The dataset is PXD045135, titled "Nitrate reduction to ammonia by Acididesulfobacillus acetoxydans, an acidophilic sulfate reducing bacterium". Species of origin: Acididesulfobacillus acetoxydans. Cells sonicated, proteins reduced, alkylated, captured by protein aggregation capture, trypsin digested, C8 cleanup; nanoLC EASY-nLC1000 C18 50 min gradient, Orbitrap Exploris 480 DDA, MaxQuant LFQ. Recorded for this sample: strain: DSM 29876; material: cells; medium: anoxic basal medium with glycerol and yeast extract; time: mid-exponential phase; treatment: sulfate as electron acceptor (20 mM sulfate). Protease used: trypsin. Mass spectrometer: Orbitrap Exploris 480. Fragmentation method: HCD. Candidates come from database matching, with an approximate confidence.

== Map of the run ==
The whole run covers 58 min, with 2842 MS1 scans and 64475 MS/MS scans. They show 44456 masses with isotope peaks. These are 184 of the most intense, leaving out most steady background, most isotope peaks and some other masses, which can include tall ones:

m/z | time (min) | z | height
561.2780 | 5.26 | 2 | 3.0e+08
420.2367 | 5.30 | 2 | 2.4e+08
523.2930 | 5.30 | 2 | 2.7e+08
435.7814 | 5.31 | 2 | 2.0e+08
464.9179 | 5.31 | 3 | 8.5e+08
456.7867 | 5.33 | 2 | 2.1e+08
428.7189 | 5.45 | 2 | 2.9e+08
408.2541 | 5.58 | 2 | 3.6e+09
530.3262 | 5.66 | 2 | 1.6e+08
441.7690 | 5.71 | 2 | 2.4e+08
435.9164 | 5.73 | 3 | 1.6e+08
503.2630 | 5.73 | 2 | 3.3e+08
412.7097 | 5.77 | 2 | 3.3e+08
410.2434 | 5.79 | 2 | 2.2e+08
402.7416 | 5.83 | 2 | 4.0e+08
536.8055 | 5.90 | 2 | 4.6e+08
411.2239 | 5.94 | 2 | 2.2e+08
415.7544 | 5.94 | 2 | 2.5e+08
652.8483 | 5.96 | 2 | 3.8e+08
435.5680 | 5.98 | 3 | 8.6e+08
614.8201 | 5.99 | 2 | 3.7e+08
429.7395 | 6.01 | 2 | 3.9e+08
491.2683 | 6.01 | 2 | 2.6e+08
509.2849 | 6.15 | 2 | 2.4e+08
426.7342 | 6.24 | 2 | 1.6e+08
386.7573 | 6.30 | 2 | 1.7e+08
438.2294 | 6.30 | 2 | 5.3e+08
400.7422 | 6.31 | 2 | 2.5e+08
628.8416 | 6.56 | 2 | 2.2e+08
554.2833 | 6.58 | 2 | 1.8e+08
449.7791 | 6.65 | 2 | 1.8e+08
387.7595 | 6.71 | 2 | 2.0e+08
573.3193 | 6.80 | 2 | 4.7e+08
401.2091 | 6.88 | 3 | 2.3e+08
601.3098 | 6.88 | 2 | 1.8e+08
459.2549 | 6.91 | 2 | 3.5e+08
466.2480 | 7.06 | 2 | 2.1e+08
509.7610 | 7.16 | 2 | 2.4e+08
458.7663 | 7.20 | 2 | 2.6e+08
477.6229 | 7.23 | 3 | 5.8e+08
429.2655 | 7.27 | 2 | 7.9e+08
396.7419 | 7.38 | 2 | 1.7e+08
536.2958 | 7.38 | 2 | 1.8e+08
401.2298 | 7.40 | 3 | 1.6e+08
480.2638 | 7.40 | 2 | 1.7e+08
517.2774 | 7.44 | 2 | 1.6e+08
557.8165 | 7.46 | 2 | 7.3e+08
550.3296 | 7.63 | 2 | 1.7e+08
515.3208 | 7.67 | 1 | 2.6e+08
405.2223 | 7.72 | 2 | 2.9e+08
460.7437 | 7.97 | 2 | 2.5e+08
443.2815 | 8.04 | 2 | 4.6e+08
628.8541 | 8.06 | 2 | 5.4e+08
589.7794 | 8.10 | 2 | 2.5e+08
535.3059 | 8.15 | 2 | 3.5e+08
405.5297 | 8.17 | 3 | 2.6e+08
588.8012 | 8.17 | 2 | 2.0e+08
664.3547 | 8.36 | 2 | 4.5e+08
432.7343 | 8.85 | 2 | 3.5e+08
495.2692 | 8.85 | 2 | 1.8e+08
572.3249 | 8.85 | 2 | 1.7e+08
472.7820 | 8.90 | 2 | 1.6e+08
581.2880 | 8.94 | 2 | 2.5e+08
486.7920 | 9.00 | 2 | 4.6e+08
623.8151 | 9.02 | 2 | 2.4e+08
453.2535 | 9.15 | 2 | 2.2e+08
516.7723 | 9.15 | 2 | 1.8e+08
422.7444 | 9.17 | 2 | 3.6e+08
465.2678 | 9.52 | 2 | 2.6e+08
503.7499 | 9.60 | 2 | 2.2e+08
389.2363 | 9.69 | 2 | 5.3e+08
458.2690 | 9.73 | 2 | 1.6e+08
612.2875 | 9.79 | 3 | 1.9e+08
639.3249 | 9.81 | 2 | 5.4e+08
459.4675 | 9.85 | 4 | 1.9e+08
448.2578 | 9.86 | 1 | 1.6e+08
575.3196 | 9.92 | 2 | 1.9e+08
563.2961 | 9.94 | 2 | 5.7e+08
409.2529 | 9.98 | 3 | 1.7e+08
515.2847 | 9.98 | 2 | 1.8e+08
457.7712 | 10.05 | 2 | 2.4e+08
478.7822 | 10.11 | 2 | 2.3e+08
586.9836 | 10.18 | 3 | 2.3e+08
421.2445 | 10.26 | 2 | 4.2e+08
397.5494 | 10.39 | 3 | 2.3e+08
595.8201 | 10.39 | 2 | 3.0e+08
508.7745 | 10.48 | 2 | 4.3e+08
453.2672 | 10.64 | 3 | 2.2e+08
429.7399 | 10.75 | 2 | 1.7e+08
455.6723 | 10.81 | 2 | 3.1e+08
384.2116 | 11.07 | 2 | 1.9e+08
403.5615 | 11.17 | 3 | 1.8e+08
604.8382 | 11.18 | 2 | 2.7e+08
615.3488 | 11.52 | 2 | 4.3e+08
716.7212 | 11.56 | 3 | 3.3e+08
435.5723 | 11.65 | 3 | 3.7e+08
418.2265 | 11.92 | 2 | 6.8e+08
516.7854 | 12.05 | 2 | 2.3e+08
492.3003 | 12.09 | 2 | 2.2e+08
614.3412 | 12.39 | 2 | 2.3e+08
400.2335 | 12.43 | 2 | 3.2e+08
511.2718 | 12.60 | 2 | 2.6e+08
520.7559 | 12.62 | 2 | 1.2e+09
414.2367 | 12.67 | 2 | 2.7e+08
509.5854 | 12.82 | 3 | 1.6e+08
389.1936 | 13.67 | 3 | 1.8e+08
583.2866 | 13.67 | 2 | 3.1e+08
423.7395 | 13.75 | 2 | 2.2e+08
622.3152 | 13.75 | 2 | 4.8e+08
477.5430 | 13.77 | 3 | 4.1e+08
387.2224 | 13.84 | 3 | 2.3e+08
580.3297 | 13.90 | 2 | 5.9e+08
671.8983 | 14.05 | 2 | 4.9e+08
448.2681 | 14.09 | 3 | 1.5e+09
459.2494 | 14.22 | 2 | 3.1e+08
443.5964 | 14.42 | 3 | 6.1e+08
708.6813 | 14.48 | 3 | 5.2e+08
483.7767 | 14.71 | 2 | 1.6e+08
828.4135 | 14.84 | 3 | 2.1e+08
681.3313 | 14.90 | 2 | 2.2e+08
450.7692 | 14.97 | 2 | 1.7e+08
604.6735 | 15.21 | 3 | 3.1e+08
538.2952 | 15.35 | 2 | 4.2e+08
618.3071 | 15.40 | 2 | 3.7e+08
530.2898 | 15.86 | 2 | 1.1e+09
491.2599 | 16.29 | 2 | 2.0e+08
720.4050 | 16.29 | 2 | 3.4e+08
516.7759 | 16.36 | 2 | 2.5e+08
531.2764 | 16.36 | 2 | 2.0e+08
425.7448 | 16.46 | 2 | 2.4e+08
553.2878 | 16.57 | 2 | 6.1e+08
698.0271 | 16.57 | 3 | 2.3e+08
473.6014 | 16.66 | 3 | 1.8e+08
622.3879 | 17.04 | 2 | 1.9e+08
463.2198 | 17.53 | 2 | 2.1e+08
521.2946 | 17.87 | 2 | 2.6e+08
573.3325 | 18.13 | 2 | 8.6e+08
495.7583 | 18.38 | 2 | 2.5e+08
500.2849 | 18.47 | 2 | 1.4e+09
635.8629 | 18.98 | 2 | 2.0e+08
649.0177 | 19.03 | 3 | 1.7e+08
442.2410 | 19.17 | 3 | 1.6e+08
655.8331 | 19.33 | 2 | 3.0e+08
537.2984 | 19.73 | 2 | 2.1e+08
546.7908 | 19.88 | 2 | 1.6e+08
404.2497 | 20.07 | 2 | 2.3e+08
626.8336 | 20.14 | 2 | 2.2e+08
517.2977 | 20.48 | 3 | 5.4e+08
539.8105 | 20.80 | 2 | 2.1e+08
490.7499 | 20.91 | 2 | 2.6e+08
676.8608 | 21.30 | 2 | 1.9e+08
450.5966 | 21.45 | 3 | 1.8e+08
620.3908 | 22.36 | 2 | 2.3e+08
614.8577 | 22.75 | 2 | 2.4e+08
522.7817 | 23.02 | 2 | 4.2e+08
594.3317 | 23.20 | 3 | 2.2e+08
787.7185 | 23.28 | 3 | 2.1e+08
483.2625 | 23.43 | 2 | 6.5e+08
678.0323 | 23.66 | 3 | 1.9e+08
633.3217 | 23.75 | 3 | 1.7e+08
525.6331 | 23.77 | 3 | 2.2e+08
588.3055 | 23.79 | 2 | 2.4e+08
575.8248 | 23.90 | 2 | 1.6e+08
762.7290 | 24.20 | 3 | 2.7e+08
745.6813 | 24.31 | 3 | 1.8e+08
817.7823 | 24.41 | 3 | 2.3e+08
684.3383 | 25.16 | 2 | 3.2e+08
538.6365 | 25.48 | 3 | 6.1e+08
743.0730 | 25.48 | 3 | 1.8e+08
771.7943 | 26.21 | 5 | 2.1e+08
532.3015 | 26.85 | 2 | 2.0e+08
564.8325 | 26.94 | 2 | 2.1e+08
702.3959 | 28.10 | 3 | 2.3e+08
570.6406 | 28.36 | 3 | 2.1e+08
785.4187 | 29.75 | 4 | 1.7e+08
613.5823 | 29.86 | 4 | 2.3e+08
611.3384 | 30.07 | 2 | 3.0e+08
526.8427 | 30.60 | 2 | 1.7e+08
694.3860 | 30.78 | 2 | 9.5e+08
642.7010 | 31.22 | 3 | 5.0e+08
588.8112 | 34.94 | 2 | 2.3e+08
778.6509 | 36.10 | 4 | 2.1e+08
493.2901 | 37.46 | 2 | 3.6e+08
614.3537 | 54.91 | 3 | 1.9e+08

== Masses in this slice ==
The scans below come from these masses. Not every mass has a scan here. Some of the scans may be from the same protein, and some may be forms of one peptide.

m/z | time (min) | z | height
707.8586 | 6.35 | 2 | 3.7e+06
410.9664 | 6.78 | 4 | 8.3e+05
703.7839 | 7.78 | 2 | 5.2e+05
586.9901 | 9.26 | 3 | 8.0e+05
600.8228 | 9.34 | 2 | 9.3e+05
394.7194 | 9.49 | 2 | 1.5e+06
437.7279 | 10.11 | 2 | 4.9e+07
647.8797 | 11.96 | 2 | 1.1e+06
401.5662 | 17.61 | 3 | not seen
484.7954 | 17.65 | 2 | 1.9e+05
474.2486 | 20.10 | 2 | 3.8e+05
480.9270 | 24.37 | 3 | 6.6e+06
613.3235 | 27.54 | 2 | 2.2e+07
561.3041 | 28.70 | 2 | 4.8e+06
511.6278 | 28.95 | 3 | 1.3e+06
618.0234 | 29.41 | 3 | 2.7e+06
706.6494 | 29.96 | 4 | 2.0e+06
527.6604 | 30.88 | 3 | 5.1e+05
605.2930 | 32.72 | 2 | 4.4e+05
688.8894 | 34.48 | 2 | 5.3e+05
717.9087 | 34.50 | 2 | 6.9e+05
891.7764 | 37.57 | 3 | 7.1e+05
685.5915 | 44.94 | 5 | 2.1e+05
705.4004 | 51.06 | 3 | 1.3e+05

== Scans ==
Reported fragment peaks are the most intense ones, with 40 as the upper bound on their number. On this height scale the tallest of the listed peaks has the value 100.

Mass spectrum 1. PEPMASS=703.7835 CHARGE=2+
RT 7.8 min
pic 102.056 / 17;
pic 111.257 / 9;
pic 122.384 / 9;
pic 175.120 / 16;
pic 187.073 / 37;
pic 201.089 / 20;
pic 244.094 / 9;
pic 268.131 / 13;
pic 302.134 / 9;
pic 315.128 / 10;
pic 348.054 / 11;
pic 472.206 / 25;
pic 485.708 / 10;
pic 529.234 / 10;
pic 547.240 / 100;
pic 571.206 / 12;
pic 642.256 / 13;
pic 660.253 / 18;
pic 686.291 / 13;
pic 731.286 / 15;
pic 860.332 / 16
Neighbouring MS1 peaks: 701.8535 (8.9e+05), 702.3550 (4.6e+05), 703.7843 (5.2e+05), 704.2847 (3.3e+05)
Assigned peaks:
- y_6, 547.240
- b_2 +AE, 201.089
- b_3 +T, 302.134
- b_7, 660.253
- b_8 +A, 731.286
- b_9 +E, 860.332
- y_2-H2O, 187.073
- y_3-H2O, 244.094
- y_6-H2O, 529.234
- b_6-H2O, 571.206
- internal PTSGE, 472.206
- imm. E, 102.056
Putative peptide: AETDDGAAEPTSGEG
Confidence: 90%
Competing matches: -
From: Preprotein translocase, YajC subunit (DEACI_2351, A0A8S0WP49)

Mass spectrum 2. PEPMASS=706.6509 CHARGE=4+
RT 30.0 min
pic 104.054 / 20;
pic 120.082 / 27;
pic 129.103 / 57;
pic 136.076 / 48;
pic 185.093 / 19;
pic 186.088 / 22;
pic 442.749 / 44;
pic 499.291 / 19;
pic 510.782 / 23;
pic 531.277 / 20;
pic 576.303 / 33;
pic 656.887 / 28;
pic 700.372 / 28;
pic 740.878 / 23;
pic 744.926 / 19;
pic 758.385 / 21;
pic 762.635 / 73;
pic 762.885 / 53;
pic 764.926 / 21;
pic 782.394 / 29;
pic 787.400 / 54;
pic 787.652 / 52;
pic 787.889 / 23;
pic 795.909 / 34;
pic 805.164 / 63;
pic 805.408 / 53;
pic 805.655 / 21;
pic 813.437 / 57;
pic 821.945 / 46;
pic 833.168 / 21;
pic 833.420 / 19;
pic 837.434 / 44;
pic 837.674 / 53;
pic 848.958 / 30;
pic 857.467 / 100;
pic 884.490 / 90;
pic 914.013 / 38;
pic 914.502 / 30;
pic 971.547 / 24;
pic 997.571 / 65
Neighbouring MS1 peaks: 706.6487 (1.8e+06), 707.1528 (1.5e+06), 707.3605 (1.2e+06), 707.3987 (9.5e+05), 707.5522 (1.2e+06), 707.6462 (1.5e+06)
Assigned peaks:
- y_11++, 656.887
- y_13++ +TD, 764.926
- y_14++ +N, 821.945
- y_15++ +A, 857.467
- y_16++ +L, 914.013
- b_6, 700.372
- b_8 +LA, 884.490
- b_8++, 442.749
- b_9 +L, 997.571
- b_9++, 499.291
- y_1-H2O, 129.103
- y_15-NH3++, 848.958
Putative peptide: RLEAETLALLANTDSPEEIRNLKVK
Confidence: 90%
Competing matches: -
From: Phenylalanine--tRNA ligase alpha subunit (pheS, A0A8S0WVZ3)

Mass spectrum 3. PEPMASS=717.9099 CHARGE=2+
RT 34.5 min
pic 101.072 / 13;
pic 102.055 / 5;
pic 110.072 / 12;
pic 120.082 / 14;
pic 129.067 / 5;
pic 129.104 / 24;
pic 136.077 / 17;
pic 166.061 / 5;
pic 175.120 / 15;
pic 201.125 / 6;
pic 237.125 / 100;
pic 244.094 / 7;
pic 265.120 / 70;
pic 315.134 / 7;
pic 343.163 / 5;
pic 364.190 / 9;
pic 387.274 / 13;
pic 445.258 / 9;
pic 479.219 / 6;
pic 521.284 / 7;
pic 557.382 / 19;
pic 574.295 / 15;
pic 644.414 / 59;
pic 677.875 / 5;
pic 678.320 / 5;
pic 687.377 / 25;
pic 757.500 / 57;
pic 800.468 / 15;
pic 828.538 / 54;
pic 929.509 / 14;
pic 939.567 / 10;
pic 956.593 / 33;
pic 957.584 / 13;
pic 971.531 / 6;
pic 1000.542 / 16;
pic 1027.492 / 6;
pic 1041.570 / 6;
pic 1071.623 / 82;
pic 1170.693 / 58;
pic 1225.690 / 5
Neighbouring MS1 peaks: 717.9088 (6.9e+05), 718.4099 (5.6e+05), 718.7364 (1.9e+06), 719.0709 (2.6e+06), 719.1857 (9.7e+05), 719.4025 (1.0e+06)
Assigned peaks:
- y_1 +R, 175.120
- y_3 +LV, 387.274
- y_5 +GI, 557.382
- y_6 +S, 644.414
- y_7 +L, 757.500
- y_8 +A, 828.538
- y_9 +Q, 956.593
- y_10 +D, 1071.623
- y_11 +V, 1170.693
- b_2 +TY, 265.120
- b_3 +V, 364.190
- b_4 +D, 479.219
- b_6 +QA, 678.320
- y_9-NH3, 939.567
- a_2, 237.125
- internal LS, 201.125
- internal DQ, 244.094
- internal DQA, 315.134
- internal VDQ, 343.163
- imm. Q, 101.072
- imm. Y, 136.077
Putative peptide: TYVDQALSGILVR
Confidence: 99%
Competing matches: -
From: Stage 0 sporulation protein A homolog (DEACI_0567, A0A8S0XBP4)
Probably co-isolated: GAEEKVKALDIAEILEQARA [z=3] - b_2 129.067, y_4 445.258, y_5 574.295, y_7 800.468, y_8 929.509, b_10 1041.570, b_12 1225.690

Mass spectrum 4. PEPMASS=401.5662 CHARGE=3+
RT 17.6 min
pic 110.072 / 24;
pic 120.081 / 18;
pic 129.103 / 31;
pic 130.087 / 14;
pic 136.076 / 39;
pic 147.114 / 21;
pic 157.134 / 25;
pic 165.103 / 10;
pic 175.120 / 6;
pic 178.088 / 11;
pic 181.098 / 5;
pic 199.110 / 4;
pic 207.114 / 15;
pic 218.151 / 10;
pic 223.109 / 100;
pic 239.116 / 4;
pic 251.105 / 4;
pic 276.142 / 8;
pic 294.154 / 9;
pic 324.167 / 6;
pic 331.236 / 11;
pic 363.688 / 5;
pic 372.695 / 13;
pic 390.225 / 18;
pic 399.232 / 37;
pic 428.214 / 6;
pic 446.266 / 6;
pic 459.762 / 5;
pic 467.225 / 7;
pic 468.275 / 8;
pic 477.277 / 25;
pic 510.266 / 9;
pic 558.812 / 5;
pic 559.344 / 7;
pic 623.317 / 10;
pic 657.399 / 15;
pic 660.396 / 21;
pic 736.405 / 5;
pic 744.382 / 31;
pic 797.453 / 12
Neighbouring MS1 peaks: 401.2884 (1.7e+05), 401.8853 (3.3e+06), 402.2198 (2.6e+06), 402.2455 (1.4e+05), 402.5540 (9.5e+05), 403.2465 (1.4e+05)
Assigned peaks:
- y_1 +K, 147.114
- y_6, 657.399
- y_1-H2O, 129.103
- y_1-NH3, 130.087
- a_2, 207.114
- imm. Y, 136.076
Putative peptide: AYPTLPGDLKK
Confidence: 60%
Competing matches: -
From: Periplasmic glycine betaine/choline-binding (Lipo)protein of an ABC-type transport system (Osmoprotectant binding protein) (DEACI_1148, A0A8S0Y2B3), if the peptide is right

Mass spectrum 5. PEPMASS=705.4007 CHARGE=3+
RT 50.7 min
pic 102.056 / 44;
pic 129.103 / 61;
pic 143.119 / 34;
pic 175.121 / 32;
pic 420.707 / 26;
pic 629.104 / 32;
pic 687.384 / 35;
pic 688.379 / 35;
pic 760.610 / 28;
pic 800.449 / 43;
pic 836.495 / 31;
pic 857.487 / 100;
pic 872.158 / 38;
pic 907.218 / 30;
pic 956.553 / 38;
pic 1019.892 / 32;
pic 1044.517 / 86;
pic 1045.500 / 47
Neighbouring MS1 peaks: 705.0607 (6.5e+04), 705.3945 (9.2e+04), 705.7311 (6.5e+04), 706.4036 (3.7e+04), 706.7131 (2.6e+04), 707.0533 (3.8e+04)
Assigned peaks: no assignments
Putative peptide: no confident match

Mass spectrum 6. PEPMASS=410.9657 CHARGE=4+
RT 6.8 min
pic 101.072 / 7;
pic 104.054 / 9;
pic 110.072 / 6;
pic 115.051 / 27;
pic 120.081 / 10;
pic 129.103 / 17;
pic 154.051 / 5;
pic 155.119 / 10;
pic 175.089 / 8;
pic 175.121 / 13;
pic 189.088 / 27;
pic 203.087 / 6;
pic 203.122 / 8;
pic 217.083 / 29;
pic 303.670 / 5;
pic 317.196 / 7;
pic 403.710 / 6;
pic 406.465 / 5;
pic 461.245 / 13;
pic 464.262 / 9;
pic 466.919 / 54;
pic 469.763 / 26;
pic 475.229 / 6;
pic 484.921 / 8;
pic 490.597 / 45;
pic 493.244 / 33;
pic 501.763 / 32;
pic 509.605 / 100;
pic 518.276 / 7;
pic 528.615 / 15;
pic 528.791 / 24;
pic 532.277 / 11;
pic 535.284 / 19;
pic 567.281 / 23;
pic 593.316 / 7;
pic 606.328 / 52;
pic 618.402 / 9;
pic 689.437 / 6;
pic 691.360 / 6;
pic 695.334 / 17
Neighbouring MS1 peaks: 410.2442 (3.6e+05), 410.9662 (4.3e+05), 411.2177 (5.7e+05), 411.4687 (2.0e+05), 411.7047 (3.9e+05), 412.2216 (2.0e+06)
Assigned peaks:
- y_1 +R, 175.121
- y_3 +AA, 317.196
- y_4 +F, 464.262
- y_10++, 528.791
- y_11++ +E, 593.316
- y_13+++ +GR, 466.919
- y_14+++ +A, 490.597
- y_15+++ +G, 509.605
- y_16+++ +G, 528.615
- b_2 +GG, 115.051
- y_13-NH3++, 691.360
- precursor-H2O++++, 406.465
- imm. Q, 101.072
- imm. F, 120.081
Putative peptide: GGGAGREPGRGPQFAAR
Confidence: 99%
Competing matches: -
From: DNA protecting protein DprA (DEACI_1753, A0A8S0WHB3)

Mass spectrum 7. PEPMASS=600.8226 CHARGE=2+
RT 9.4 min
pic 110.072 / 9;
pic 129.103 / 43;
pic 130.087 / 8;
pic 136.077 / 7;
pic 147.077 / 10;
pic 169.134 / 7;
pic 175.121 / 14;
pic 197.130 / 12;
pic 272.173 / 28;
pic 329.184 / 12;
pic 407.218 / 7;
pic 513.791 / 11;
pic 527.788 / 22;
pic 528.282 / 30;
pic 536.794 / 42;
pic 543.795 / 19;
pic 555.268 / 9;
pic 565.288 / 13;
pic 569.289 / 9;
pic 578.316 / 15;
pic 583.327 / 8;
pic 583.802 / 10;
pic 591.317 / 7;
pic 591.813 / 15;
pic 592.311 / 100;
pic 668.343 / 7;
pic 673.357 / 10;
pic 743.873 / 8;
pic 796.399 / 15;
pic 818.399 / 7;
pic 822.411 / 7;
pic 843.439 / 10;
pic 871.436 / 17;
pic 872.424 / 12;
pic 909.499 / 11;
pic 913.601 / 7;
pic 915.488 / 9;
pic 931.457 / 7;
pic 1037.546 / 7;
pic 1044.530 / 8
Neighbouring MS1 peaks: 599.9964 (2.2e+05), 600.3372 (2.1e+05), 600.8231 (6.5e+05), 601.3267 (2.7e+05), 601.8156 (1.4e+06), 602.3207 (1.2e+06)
Assigned peaks:
- y_1 +Q, 147.077
- y_5, 673.357
- y_7 +LE, 915.488
- y_8 +E, 1044.530
- b_4, 528.282
- b_6++ +RE, 407.218
- b_8++ +LQ, 527.788
- b_6-NH3, 796.399
- b_8-NH3, 1037.546
- precursor-H2O++, 591.813
- precursor-NH3++, 592.311
Putative peptide: RELERELQQ
Confidence: 99%
Competing matches: -
From: Isocitrate dehydrogenase [NADP] (DEACI_0879, A0A8S0XVD0)

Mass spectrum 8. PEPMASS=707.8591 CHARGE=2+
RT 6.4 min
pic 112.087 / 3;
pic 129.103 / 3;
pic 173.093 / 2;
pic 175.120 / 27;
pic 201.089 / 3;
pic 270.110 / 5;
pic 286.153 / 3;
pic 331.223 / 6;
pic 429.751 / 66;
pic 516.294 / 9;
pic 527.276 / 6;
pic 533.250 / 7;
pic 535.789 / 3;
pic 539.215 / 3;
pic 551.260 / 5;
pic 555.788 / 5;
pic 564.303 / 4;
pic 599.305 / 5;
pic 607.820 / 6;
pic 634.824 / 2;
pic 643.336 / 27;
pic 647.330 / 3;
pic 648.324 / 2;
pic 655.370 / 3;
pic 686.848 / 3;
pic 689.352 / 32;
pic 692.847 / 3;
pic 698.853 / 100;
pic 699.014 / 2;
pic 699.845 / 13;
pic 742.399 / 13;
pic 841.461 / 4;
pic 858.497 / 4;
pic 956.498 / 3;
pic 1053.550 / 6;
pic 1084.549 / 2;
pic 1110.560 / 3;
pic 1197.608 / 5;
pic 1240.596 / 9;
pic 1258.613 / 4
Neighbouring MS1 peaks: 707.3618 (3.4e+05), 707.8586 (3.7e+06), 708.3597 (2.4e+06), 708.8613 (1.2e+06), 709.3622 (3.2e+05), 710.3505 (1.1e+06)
Assigned peaks:
- y_1 +R, 175.120
- y_5, 516.294
- y_8 +VSR, 858.497
- y_8++, 429.751
- y_10++ +PD, 535.789
- y_11++ +G, 564.303
- y_12++ +S, 607.820
- y_13++ +A, 643.336
- b_2 +EA, 201.089
- b_13, 1240.596
- y_2-NH3, 286.153
- y_6-NH3, 655.370
- y_7-NH3, 742.399
- y_8-NH3, 841.461
- y_9-NH3, 956.498
- y_10-NH3, 1053.550
- y_10-NH3++, 527.276
- y_11-NH3, 1110.560
- y_11-NH3++, 555.788
- y_12-NH3, 1197.608
- y_12-NH3++, 599.305
- y_13-NH3++, 634.824
- b_3-H2O, 270.110
- b_6-H2O, 539.215
- a_2, 173.093
- precursor-H2O++, 698.853
- imm. R-NH3, 112.087
Putative peptide: EASGPDVSRGGVQR
Confidence: 99%
Competing matches: -
From: ATP-dependent protease ATPase subunit HslU (hslU, A0A8S0XZS8)

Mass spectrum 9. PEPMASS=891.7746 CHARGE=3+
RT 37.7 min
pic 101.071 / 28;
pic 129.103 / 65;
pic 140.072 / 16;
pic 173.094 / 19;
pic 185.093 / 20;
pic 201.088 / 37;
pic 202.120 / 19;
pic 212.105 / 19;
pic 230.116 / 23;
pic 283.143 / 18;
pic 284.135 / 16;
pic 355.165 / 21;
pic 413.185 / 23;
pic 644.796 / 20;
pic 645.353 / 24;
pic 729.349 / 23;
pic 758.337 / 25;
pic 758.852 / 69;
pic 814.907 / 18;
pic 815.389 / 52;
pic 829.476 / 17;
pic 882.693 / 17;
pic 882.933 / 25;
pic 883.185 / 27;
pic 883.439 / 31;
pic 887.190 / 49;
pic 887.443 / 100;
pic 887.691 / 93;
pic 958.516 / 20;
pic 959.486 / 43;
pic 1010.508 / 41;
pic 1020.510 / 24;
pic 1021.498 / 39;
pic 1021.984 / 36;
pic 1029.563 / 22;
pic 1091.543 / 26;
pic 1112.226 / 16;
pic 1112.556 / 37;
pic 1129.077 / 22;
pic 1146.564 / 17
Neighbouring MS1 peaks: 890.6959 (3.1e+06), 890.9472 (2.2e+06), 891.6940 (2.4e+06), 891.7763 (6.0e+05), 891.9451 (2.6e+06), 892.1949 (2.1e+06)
Assigned peaks:
- y_9, 1020.510
- y_10 +A, 1091.543
- y_21++, 1129.077
- b_2 +AE, 201.088
- b_21++, 1112.556
- y_1-H2O, 129.103
- a_2, 173.094
- imm. Q, 101.071
Putative peptide: AETDPALDRDIAVSQADIDNLMATK
Confidence: 60%
Competing matches: -
From: Ferredoxin (DEACI_1551, A0A8S0W3F2), if the peptide is right

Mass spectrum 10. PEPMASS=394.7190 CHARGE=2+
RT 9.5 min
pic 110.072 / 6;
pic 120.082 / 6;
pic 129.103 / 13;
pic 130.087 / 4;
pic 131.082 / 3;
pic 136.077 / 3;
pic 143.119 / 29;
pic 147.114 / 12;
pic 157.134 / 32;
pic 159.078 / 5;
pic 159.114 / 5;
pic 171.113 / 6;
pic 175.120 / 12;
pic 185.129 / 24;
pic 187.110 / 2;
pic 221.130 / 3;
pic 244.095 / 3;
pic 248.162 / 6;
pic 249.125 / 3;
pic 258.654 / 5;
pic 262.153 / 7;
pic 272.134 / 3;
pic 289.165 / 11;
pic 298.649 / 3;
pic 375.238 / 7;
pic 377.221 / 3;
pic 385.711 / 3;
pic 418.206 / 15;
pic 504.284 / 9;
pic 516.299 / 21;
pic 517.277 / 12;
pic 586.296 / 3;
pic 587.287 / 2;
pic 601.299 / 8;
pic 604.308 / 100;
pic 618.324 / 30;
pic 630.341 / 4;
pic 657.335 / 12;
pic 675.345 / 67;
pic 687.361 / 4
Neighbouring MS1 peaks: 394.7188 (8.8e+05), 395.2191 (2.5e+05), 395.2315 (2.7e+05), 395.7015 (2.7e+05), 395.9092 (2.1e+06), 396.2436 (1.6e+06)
Assigned peaks:
- y_1 +R, 175.120
- y_2 +N, 289.165
- y_3 +E, 418.206
- y_4 +V, 517.277
- y_5 +S, 604.308
- y_6 +A, 675.345
- b_2 +IA, 185.129
- y_2-NH3, 272.134
- y_5-H2O, 586.296
- y_5-NH3, 587.287
- y_6-H2O, 657.335
- a_2, 157.134
- precursor-H2O++, 385.711
- internal AS-CO, 131.082
- internal AS, 159.078
- internal SV-CO, 159.114
- internal SV, 187.110
- internal EN, 244.095
Putative peptide: IASVENR
Confidence: 99%
Competing matches: -
From: Preprotein translocase, YajC subunit (DEACI_2351, A0A8S0WP49)

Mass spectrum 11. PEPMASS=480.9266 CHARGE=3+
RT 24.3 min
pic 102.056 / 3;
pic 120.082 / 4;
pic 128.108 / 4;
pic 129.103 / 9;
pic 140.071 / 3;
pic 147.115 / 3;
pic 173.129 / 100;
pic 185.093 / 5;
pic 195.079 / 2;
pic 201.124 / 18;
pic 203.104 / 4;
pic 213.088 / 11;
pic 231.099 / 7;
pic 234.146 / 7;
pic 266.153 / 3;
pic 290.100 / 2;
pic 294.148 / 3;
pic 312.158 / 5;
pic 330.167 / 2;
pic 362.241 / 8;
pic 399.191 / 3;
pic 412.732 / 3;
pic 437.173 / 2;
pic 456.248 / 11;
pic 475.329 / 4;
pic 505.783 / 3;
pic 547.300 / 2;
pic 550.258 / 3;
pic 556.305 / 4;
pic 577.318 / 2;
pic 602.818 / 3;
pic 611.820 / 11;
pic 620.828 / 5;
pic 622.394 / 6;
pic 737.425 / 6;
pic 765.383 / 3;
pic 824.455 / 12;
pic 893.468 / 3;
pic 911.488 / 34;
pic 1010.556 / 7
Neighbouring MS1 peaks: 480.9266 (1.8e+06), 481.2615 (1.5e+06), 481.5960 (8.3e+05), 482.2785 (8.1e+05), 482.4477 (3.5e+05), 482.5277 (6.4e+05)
Assigned peaks:
- y_1 +K, 147.115
- y_2 +S, 234.146
- y_3 +K, 362.241
- y_4 +L, 475.329
- y_5 +F, 622.394
- y_6 +D, 737.425
- y_7 +S, 824.455
- y_7++, 412.732
- y_8 +S, 911.488
- y_8++, 456.248
- y_9 +V, 1010.556
- y_9++, 505.783
- y_10++ +T, 556.305
- y_11++ +E, 620.828
- b_2 +SI, 201.124
- b_3 +E, 330.167
- y_1-H2O, 129.103
- y_10-H2O++, 547.300
- y_11-H2O++, 611.820
- b_3-H2O, 312.158
- a_2, 173.129
- internal ET-CO, 203.104
- internal ET-H2O, 213.088
- internal ET, 231.099
- internal SSD, 290.100
- imm. E, 102.056
- imm. F, 120.082
Putative peptide: SIETVSSDFLKSK
Confidence: 99%
Competing matches: -
From: Periplasmic glycine betaine/choline-binding (Lipo)protein of an ABC-type transport system (Osmoprotectant binding protein) (DEACI_1148, A0A8S0Y2B3)

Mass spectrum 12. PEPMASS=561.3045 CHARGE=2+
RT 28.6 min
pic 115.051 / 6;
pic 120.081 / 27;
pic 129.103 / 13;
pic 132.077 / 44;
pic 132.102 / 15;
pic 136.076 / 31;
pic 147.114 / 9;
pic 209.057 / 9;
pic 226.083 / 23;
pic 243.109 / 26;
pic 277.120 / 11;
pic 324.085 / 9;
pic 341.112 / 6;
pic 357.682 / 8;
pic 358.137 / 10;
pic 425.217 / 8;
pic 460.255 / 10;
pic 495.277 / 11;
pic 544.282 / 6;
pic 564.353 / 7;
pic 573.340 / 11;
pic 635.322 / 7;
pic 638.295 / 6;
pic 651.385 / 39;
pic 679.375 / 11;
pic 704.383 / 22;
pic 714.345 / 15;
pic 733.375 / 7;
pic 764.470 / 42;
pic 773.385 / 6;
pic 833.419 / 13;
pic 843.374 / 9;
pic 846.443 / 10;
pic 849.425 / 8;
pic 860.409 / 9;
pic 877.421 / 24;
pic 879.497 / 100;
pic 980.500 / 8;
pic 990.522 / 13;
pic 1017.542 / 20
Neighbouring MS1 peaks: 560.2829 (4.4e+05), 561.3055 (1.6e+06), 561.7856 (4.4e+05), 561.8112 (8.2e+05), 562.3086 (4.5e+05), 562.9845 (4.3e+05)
Assigned peaks:
- y_1 +L, 132.102
- y_4 +RYI, 564.353
- y_5 +S, 651.385
- y_6 +L, 764.470
- y_7 +D, 879.497
- b_2 +NQ, 243.109
- b_3 +D, 358.137
- b_6++ +LSR, 357.682
- b_7 +Y, 877.421
- y_8-NH3, 990.522
- y_8-H2O++, 495.277
- b_2-NH3, 226.083
- b_3-NH3, 341.112
- a_7, 849.425
- imm. Y, 136.076
Putative peptide: NQDLSRYIL
Confidence: 99%
Competing matches: -
From: ATP-dependent protease ATPase subunit HslU (hslU, A0A8S0XZS8)
Probably co-isolated: AAFEMIGEVR [z=2] - y_4 460.255, y_5 573.340, y_6 704.383, y_7 833.419

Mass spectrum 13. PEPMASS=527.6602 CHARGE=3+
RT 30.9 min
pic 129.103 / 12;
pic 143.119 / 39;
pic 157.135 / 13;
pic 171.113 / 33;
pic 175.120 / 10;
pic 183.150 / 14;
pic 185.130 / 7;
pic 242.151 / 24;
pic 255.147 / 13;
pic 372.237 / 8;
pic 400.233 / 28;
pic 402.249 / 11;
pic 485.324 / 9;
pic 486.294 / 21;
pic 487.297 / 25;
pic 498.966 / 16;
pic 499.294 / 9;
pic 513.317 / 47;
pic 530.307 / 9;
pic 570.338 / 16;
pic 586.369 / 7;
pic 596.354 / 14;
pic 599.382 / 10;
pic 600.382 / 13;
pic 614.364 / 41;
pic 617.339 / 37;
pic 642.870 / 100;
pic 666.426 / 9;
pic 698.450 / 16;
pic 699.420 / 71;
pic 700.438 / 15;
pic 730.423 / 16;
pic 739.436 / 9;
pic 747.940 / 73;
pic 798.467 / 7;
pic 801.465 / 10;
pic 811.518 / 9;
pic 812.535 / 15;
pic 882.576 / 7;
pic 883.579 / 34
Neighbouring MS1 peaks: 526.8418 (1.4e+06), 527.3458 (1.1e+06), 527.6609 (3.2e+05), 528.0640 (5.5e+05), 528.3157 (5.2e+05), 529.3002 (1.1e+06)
Assigned peaks:
- y_1 +R, 175.120
- y_3 +LN, 402.249
- y_4 +Q, 530.307
- y_5 +S, 617.339
- y_6 +L, 730.423
- y_7 +A, 801.465
- b_6, 666.426
Putative peptide: ELKVPVLALSQLNR as its M+1 isotope
Confidence: 90%
Competing matches: -
From: Replicative DNA helicase (DEACI_0411, A0A8S0VVM0)

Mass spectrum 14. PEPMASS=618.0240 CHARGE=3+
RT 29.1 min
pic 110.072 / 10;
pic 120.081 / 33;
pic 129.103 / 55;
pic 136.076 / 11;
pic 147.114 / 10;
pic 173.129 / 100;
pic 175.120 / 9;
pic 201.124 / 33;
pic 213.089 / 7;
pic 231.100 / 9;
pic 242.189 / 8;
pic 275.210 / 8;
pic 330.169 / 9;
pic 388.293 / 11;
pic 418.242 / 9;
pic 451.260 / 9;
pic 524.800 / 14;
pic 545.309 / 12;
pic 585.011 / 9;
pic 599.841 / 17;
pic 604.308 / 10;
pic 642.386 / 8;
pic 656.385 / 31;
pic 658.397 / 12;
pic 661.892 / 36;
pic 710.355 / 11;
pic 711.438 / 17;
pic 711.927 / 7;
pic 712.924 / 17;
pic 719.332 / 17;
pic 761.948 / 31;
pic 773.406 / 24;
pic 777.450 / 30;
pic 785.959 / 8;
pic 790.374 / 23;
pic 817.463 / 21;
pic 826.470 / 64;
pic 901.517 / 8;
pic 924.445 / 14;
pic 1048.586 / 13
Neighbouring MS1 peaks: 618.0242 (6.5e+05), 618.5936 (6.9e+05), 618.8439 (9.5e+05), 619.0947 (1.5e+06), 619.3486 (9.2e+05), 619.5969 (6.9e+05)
Against scan 11, this peptide measures about 411.29 Da heavier. Recurring here: scan 11's b_2, b_3 and y_1. Shifted by that mass, divided by the ion's charge: scan 11's y_8++ to 661.892 (y_12++ here), y_10++ to 761.948 (y_14++ here), y_11++ to 826.470 (y_15++ here).
Assigned peaks:
- y_1 +K, 147.114
- y_12++, 661.892
- y_14++ +TV, 761.948
- y_15++ +E, 826.470
- b_2 +SI, 201.124
- b_3 +E, 330.169
- b_11++, 604.308
- y_1-H2O, 129.103
- y_2-H2O, 242.189
- y_15-H2O++, 817.463
- a_2, 173.129
- internal ET-H2O, 213.089
- internal ET, 231.100
- imm. F, 120.081
Putative peptide: SIETVSSDFLKSKGLIK
Confidence: 90%
Competing matches: -
From: Periplasmic glycine betaine/choline-binding (Lipo)protein of an ABC-type transport system (Osmoprotectant binding protein) (DEACI_1148, A0A8S0Y2B3)

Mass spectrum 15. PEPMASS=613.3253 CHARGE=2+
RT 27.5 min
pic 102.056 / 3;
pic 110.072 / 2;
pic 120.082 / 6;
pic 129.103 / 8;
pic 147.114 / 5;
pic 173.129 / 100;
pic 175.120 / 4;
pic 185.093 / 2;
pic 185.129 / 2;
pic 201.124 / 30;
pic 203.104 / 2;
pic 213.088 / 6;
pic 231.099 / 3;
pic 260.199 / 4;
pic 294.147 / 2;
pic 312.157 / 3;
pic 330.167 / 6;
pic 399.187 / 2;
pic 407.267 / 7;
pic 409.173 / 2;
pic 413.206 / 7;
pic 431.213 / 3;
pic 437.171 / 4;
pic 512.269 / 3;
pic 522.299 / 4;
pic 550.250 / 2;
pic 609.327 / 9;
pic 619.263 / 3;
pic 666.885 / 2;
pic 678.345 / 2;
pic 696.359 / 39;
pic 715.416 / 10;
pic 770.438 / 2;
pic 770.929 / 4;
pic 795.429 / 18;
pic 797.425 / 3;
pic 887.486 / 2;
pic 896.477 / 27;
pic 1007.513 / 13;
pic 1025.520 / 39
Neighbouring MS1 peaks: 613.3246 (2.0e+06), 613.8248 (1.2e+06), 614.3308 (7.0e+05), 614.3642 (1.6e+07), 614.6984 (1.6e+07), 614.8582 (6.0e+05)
Against scan 11, the neutral mass is about 215.12 Da lighter. Shared peaks include scan 11's b_2, b_3 and y_1. Shifted by that mass: that scan's y_4 to 260.199 (y_2 here), y_5 to 407.267 (y_3 here), y_6 to 522.299 (y_4 here), y_7 to 609.327 (y_5 here), y_8 to 696.359 (y_6 here).
Assigned peaks:
- y_1 +K, 147.114
- y_2 +L, 260.199
- y_3 +F, 407.267
- y_4 +D, 522.299
- y_5 +S, 609.327
- y_6 +S, 696.359
- y_7 +V, 795.429
- y_8 +T, 896.477
- y_9 +E, 1025.520
- b_2 +SI, 201.124
- b_3 +E, 330.167
- b_4 +T, 431.213
- y_1-H2O, 129.103
- y_6-H2O, 678.345
- y_9-H2O, 1007.513
- b_3-H2O, 312.157
- b_4-H2O, 413.206
- b_5-H2O, 512.269
- a_2, 173.129
- internal ET-CO, 203.104
- internal ET-H2O, 213.088
- internal ET, 231.099
- internal SSDF, 437.171
- imm. E, 102.056
- imm. F, 120.082
Putative peptide: SIETVSSDFLK
Confidence: 99%
Competing matches: -
From: Periplasmic glycine betaine/choline-binding (Lipo)protein of an ABC-type transport system (Osmoprotectant binding protein) (DEACI_1148, A0A8S0Y2B3)

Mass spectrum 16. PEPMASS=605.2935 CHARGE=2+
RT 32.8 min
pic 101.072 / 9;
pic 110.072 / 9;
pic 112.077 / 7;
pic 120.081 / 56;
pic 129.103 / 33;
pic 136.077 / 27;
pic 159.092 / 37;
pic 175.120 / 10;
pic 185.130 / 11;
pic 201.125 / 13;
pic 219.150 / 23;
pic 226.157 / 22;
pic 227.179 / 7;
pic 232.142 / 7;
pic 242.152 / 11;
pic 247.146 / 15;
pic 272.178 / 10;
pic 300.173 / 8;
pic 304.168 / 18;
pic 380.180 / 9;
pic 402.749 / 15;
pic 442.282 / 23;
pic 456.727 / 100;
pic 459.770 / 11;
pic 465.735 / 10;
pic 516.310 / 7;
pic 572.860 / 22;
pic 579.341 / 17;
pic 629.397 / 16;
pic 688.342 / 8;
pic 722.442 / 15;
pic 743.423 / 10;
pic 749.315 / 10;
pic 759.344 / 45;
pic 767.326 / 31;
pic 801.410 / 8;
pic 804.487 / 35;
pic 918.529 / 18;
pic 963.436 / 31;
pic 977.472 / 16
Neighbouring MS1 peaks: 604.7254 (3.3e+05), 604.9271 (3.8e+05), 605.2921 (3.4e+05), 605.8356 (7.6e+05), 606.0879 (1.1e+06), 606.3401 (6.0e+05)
Assigned peaks:
- y_1 +R, 175.120
- y_2 +G, 232.142
- y_6, 759.344
- y_6++, 380.180
- y_8 +GF, 963.436
- b_2 +FV, 247.146
- b_3 +G, 304.168
- a_2, 219.150
- imm. F, 120.081
- imm. W, 159.092
Putative peptide: FVGFPEWDGR
Confidence: 99%
Competing matches: -
From: Periplasmic glycine betaine/choline-binding (Lipo)protein of an ABC-type transport system (Osmoprotectant binding protein) (DEACI_1148, A0A8S0Y2B3)
Probably co-isolated: DSGEKSYPIWLLLNPKHPAVR [z=4] - y_4 442.282, y_5 579.341, b_7 767.326, y_7 804.487, y_8 918.529

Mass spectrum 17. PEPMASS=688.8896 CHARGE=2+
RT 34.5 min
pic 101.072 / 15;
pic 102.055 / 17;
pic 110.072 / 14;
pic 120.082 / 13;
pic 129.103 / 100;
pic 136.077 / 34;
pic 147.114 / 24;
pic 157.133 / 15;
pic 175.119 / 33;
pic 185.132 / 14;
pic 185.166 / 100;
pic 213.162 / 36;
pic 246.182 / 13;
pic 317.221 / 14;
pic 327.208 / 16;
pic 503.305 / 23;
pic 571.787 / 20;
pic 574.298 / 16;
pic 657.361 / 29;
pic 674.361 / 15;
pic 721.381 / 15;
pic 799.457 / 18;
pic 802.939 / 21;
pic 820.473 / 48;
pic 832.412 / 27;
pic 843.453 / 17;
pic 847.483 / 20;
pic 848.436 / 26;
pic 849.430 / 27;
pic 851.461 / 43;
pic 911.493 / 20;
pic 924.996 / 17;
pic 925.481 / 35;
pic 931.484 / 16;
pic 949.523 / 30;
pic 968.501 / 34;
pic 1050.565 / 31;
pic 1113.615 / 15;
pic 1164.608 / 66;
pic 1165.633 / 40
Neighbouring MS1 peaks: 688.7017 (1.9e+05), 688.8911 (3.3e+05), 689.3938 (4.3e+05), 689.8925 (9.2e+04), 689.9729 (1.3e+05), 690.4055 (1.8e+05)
Assigned peaks:
- y_1 +K, 147.114
- y_2 +V, 246.182
- y_3 +A, 317.221
- y_4 +W, 503.305
- y_7 +GFL, 820.473
- y_8 +E, 949.523
- y_9 +T, 1050.565
- y_10 +N, 1164.608
- b_2 +IV, 213.162
- b_3 +N, 327.208
- y_1-H2O, 129.103
- y_10-NH3++, 574.298
- a_2, 185.166
- imm. E, 102.055
- imm. F, 120.082
Putative peptide: IVNTEGFLWAVK
Confidence: 99%
Competing matches: -
From: Isocitrate dehydrogenase [NADP] (DEACI_0879, A0A8S0XVD0)

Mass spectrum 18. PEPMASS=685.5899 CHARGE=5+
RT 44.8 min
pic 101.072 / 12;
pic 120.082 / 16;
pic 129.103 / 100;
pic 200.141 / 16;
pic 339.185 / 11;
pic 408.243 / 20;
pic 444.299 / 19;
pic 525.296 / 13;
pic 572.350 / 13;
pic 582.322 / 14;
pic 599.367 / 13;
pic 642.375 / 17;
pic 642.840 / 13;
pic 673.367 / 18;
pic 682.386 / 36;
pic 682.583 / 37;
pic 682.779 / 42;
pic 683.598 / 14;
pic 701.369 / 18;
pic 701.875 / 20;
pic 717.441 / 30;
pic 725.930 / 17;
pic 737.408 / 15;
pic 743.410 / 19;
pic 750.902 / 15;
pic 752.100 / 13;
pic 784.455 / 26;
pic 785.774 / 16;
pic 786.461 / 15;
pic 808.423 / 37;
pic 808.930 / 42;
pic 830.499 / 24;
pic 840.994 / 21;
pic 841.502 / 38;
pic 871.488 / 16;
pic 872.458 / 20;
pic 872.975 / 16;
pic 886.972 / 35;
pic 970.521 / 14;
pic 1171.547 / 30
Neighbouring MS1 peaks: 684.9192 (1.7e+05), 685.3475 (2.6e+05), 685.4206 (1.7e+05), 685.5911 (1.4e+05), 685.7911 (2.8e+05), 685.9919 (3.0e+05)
Assigned peaks: no assignments
Putative peptide: none found

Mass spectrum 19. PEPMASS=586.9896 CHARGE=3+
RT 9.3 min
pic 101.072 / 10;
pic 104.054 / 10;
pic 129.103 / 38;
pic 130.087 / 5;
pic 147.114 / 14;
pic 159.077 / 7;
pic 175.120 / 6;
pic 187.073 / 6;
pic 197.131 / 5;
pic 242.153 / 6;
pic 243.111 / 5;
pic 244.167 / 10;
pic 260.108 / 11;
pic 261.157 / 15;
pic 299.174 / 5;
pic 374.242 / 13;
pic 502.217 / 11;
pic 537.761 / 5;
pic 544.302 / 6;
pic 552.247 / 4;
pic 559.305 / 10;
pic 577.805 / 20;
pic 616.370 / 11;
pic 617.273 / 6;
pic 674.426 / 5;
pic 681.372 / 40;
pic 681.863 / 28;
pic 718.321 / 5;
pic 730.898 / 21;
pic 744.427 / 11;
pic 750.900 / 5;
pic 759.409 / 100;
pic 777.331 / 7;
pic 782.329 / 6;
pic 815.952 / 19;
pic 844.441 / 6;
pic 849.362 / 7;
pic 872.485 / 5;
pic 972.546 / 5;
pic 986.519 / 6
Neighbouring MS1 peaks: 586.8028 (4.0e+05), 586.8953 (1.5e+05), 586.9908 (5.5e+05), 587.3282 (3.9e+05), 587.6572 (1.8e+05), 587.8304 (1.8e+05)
Assigned peaks:
- y_1 +K, 147.114
- y_6, 674.426
- y_13++, 681.372
- y_14++ +V, 730.898
- y_15++ +G, 759.409
- y_16++ +L, 815.952
- y_16+++, 544.302
- b_3 +GAL, 242.153
- b_4 +G, 299.174
- y_1-H2O, 129.103
- y_1-NH3, 130.087
- y_15-NH3++, 750.900
- a_2, 101.072
- internal SA, 159.077
Putative peptide: GALGVSDRGNSAASQLKK
Confidence: 90%
Competing matches: -
From: Carbohydrate kinase PfkB (DEACI_3293, A0A8S0WQG7)
Probably co-isolated: GENQQEILNK [z=2] - b_2 187.073, y_2 261.157, y_3 374.242, y_5 616.370, y_6 744.427, y_7 872.485

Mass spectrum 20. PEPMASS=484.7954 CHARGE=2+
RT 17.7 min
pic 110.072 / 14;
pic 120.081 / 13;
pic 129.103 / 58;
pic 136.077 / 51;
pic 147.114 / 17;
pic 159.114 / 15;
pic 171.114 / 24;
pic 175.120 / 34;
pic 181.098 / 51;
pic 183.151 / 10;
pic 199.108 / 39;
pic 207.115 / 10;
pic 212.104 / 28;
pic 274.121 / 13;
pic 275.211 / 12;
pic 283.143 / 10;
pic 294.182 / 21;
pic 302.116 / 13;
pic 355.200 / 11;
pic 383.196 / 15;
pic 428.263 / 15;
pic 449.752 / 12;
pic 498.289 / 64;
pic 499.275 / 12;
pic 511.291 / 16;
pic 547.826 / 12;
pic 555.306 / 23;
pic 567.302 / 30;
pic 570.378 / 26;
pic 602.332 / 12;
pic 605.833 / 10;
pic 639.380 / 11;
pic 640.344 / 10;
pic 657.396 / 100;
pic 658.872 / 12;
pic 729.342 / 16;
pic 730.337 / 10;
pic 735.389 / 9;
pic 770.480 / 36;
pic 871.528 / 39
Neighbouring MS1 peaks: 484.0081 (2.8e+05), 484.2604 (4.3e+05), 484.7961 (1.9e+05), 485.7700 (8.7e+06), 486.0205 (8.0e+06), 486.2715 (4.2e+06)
Assigned peaks:
- y_1 +K, 147.114
- y_2 +K, 275.211
- y_6, 657.396
- y_7 +L, 770.480
- y_8 +T, 871.528
- b_2 +PT, 199.108
- y_1-H2O, 129.103
- y_6-H2O, 639.380
- b_2-H2O, 181.098
- b_3-H2O, 294.182
- a_2, 171.114
- internal LPGD, 383.196
- internal PGDLK, 511.291
Putative peptide: PTLPGDLKK
Confidence: 99%
Competing matches: -
From: Periplasmic glycine betaine/choline-binding (Lipo)protein of an ABC-type transport system (Osmoprotectant binding protein) (DEACI_1148, A0A8S0Y2B3)

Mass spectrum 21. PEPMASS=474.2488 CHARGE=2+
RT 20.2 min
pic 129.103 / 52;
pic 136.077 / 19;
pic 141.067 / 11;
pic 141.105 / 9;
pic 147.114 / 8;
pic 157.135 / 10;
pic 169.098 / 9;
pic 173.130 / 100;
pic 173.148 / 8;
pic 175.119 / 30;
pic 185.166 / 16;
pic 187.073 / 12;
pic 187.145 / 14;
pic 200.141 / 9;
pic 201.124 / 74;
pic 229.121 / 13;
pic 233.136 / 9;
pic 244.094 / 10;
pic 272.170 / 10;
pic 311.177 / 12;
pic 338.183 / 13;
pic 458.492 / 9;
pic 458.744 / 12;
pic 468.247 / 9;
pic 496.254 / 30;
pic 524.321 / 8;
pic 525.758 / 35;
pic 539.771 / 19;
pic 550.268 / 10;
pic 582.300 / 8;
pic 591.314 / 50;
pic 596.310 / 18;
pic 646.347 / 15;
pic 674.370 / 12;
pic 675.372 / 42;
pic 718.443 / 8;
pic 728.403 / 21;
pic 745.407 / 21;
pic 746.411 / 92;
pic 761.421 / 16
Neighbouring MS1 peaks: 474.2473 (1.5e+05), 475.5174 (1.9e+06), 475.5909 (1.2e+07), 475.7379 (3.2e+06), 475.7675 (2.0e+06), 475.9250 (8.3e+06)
Assigned peaks:
- y_1 +K, 147.114
- y_5, 591.314
- y_7 +GL, 761.421
- b_2 +AD, 187.073
- b_3 +G, 244.094
- y_1-H2O, 129.103
Putative peptide: ADGLPAFEK
Confidence: 90%
Competing matches: -
From: Periplasmic glycine betaine/choline-binding (Lipo)protein of an ABC-type transport system (Osmoprotectant binding protein) (DEACI_1148, A0A8S0Y2B3)

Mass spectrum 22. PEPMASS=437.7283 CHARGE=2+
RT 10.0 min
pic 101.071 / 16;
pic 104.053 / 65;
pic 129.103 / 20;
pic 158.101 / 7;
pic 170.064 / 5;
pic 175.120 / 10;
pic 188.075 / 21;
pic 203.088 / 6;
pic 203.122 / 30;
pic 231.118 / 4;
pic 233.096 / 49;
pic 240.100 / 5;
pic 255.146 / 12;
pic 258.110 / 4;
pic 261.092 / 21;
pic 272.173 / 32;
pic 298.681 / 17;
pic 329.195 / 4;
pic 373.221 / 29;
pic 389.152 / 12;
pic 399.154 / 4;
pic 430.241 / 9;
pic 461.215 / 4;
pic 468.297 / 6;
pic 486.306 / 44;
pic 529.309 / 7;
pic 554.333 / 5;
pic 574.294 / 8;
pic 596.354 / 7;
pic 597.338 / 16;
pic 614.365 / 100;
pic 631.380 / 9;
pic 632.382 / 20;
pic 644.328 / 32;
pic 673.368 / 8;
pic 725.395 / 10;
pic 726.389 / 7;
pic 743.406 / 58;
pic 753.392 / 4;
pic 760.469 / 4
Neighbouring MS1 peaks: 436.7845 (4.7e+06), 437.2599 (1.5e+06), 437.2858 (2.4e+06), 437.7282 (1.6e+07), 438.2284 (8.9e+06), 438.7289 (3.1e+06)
Assigned peaks:
- y_1 +R, 175.120
- y_2 +P, 272.173
- y_3 +T, 373.221
- y_4 +L, 486.306
- y_5 +Q, 614.365
- y_6 +E, 743.406
- b_2 +ME, 261.092
- b_3 +Q, 389.152
- y_2-NH3, 255.146
- y_4-H2O, 468.297
- y_5-H2O, 596.354
- y_5-NH3, 597.338
- y_5-H2O++, 298.681
- y_6-H2O, 725.395
- a_2, 233.096
- internal EQ-H2O, 240.100
- internal EQ, 258.110
- imm. Q, 101.071
- imm. M, 104.053
Putative peptide: MEQLTPR
Confidence: 99%
Competing matches: -
From: ATP-dependent protease ATPase subunit HslU (hslU, A0A8S0XZS8)

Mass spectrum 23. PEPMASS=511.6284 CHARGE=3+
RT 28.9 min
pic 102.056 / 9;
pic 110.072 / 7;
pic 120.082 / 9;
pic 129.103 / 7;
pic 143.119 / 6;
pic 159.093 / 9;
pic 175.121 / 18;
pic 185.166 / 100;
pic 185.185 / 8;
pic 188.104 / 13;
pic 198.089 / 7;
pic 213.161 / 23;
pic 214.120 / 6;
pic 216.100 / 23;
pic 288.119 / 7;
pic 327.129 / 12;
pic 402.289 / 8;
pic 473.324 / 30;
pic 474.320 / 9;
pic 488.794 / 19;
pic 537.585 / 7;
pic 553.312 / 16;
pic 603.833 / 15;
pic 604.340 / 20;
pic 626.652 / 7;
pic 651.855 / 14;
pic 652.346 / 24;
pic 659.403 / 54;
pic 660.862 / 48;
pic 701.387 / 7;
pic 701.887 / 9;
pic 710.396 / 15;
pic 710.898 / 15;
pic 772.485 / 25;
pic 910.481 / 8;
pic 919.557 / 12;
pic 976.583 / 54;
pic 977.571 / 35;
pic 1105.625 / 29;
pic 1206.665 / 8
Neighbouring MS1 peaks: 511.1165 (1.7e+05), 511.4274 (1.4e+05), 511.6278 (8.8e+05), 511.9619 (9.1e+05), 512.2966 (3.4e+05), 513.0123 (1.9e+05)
Relative to scan 17, this peptide measures about 156.10 Da heavier. Shared peaks include scan 17's b_2. Moved by the same mass: scan 17's y_2 to 402.289 (y_3 here), y_3 to 473.324 (y_4 here), y_4 to 659.403 (y_5 here), y_7 to 976.583 (y_8 here), y_8 to 1105.625 (y_9 here).
Assigned peaks:
- y_1 +R, 175.121
- y_3 +VK, 402.289
- y_4 +A, 473.324
- y_5 +W, 659.403
- y_6 +L, 772.485
- y_7 +F, 919.557
- y_8 +G, 976.583
- y_8++, 488.794
- y_9 +E, 1105.625
- y_9++, 553.312
- y_10 +T, 1206.665
- y_10++, 603.833
- y_11++ +N, 660.862
- y_12++ +V, 710.396
- b_2 +IV, 213.161
- y_11-H2O++, 651.855
- y_11-NH3++, 652.346
- y_12-H2O++, 701.387
- y_12-NH3++, 701.887
- a_2, 185.166
- internal NT-CO, 188.104
- internal NT-H2O, 198.089
- internal VN, 214.120
- internal NT, 216.100
- internal TEG, 288.119
- imm. E, 102.056
- imm. F, 120.082
- imm. W, 159.093
- y_10++ iso1, 604.340
- y_12++ iso1, 710.898
Putative peptide: IVNTEGFLWAVKR
Confidence: 99%
Competing matches: -
From: Isocitrate dehydrogenase [NADP] (DEACI_0879, A0A8S0XVD0)

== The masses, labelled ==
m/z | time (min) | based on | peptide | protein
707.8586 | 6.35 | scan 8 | EASGPDVSRGGVQR | hslU
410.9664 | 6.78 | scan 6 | GGGAGREPGRGPQFAAR | DNA protecting protein DprA (A0A8S0WHB3)
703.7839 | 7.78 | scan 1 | AETDDGAAEPTSGEG | Preprotein translocase, YajC subunit (A0A8S0WP49)
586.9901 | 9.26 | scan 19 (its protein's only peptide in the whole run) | GALGVSDRGNSAASQLKK | Carbohydrate kinase PfkB (A0A8S0WQG7) (rests on one peptide)
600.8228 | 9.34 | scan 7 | RELERELQQ | Isocitrate dehydrogenase [NADP] (A0A8S0XVD0)
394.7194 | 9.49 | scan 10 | IASVENR | Preprotein translocase, YajC subunit (A0A8S0WP49)
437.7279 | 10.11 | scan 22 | MEQLTPR | hslU
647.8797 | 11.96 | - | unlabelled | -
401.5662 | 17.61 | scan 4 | AYPTLPGDLKK (uncertain) | Periplasmic glycine betaine/choline-binding (Lipo)protein of an ABC-type transport system (Osmoprotectant binding protein) (A0A8S0Y2B3), if the peptide is right
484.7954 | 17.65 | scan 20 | PTLPGDLKK | Periplasmic glycine betaine/choline-binding (Lipo)protein of an ABC-type transport system (Osmoprotectant binding protein) (A0A8S0Y2B3)
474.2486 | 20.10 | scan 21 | ADGLPAFEK | Periplasmic glycine betaine/choline-binding (Lipo)protein of an ABC-type transport system (Osmoprotectant binding protein) (A0A8S0Y2B3)
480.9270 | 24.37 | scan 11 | SIETVSSDFLKSK | Periplasmic glycine betaine/choline-binding (Lipo)protein of an ABC-type transport system (Osmoprotectant binding protein) (A0A8S0Y2B3)
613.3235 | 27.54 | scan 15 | SIETVSSDFLK | Periplasmic glycine betaine/choline-binding (Lipo)protein of an ABC-type transport system (Osmoprotectant binding protein) (A0A8S0Y2B3)
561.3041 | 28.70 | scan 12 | NQDLSRYIL | hslU
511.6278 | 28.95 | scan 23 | IVNTEGFLWAVKR | Isocitrate dehydrogenase [NADP] (A0A8S0XVD0)
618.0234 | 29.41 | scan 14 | SIETVSSDFLKSKGLIK | Periplasmic glycine betaine/choline-binding (Lipo)protein of an ABC-type transport system (Osmoprotectant binding protein) (A0A8S0Y2B3)
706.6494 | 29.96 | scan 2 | RLEAETLALLANTDSPEEIRNLKVK | pheS
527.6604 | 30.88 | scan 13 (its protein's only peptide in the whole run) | ELKVPVLALSQLNR as its M+1 isotope | Replicative DNA helicase (A0A8S0VVM0) (rests on one peptide)
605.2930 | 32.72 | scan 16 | FVGFPEWDGR | Periplasmic glycine betaine/choline-binding (Lipo)protein of an ABC-type transport system (Osmoprotectant binding protein) (A0A8S0Y2B3)
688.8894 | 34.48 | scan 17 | IVNTEGFLWAVK | Isocitrate dehydrogenase [NADP] (A0A8S0XVD0)
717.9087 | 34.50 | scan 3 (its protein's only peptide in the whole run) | TYVDQALSGILVR | Stage 0 sporulation protein A homolog (A0A8S0XBP4) (rests on one peptide)
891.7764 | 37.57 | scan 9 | AETDPALDRDIAVSQADIDNLMATK (uncertain) | Ferredoxin (A0A8S0W3F2), if the peptide is right
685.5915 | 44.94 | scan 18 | unlabelled | -
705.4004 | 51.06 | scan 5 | unlabelled | -

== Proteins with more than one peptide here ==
- Scans 1 and 10: 2 peptides of Preprotein translocase, YajC subunit (DEACI_2351, A0A8S0WP49). These scans cover residues 83-89 and 120-134 of its 134 residues.
- Scans 7, 17 and 23: 3 peptides of Isocitrate dehydrogenase [NADP] (DEACI_0879, A0A8S0XVD0). These scans cover residues 384-404 of its 404 residues.
- Scans 8, 12 and 22: 3 peptides of ATP-dependent protease ATPase subunit HslU (hslU, A0A8S0XZS8). These scans cover residues 1-7, 281-294 and 451-459 of its 459 residues.
- Scans 11, 14, 15, 16, 20 and 21: 6 peptides of Periplasmic glycine betaine/choline-binding (Lipo)protein of an ABC-type transport system (Osmoprotectant binding protein) (DEACI_1148, A0A8S0Y2B3). These scans cover residues 182-200, 273-281 and 304-320 of its 320 residues. Scan 4 may belong here too.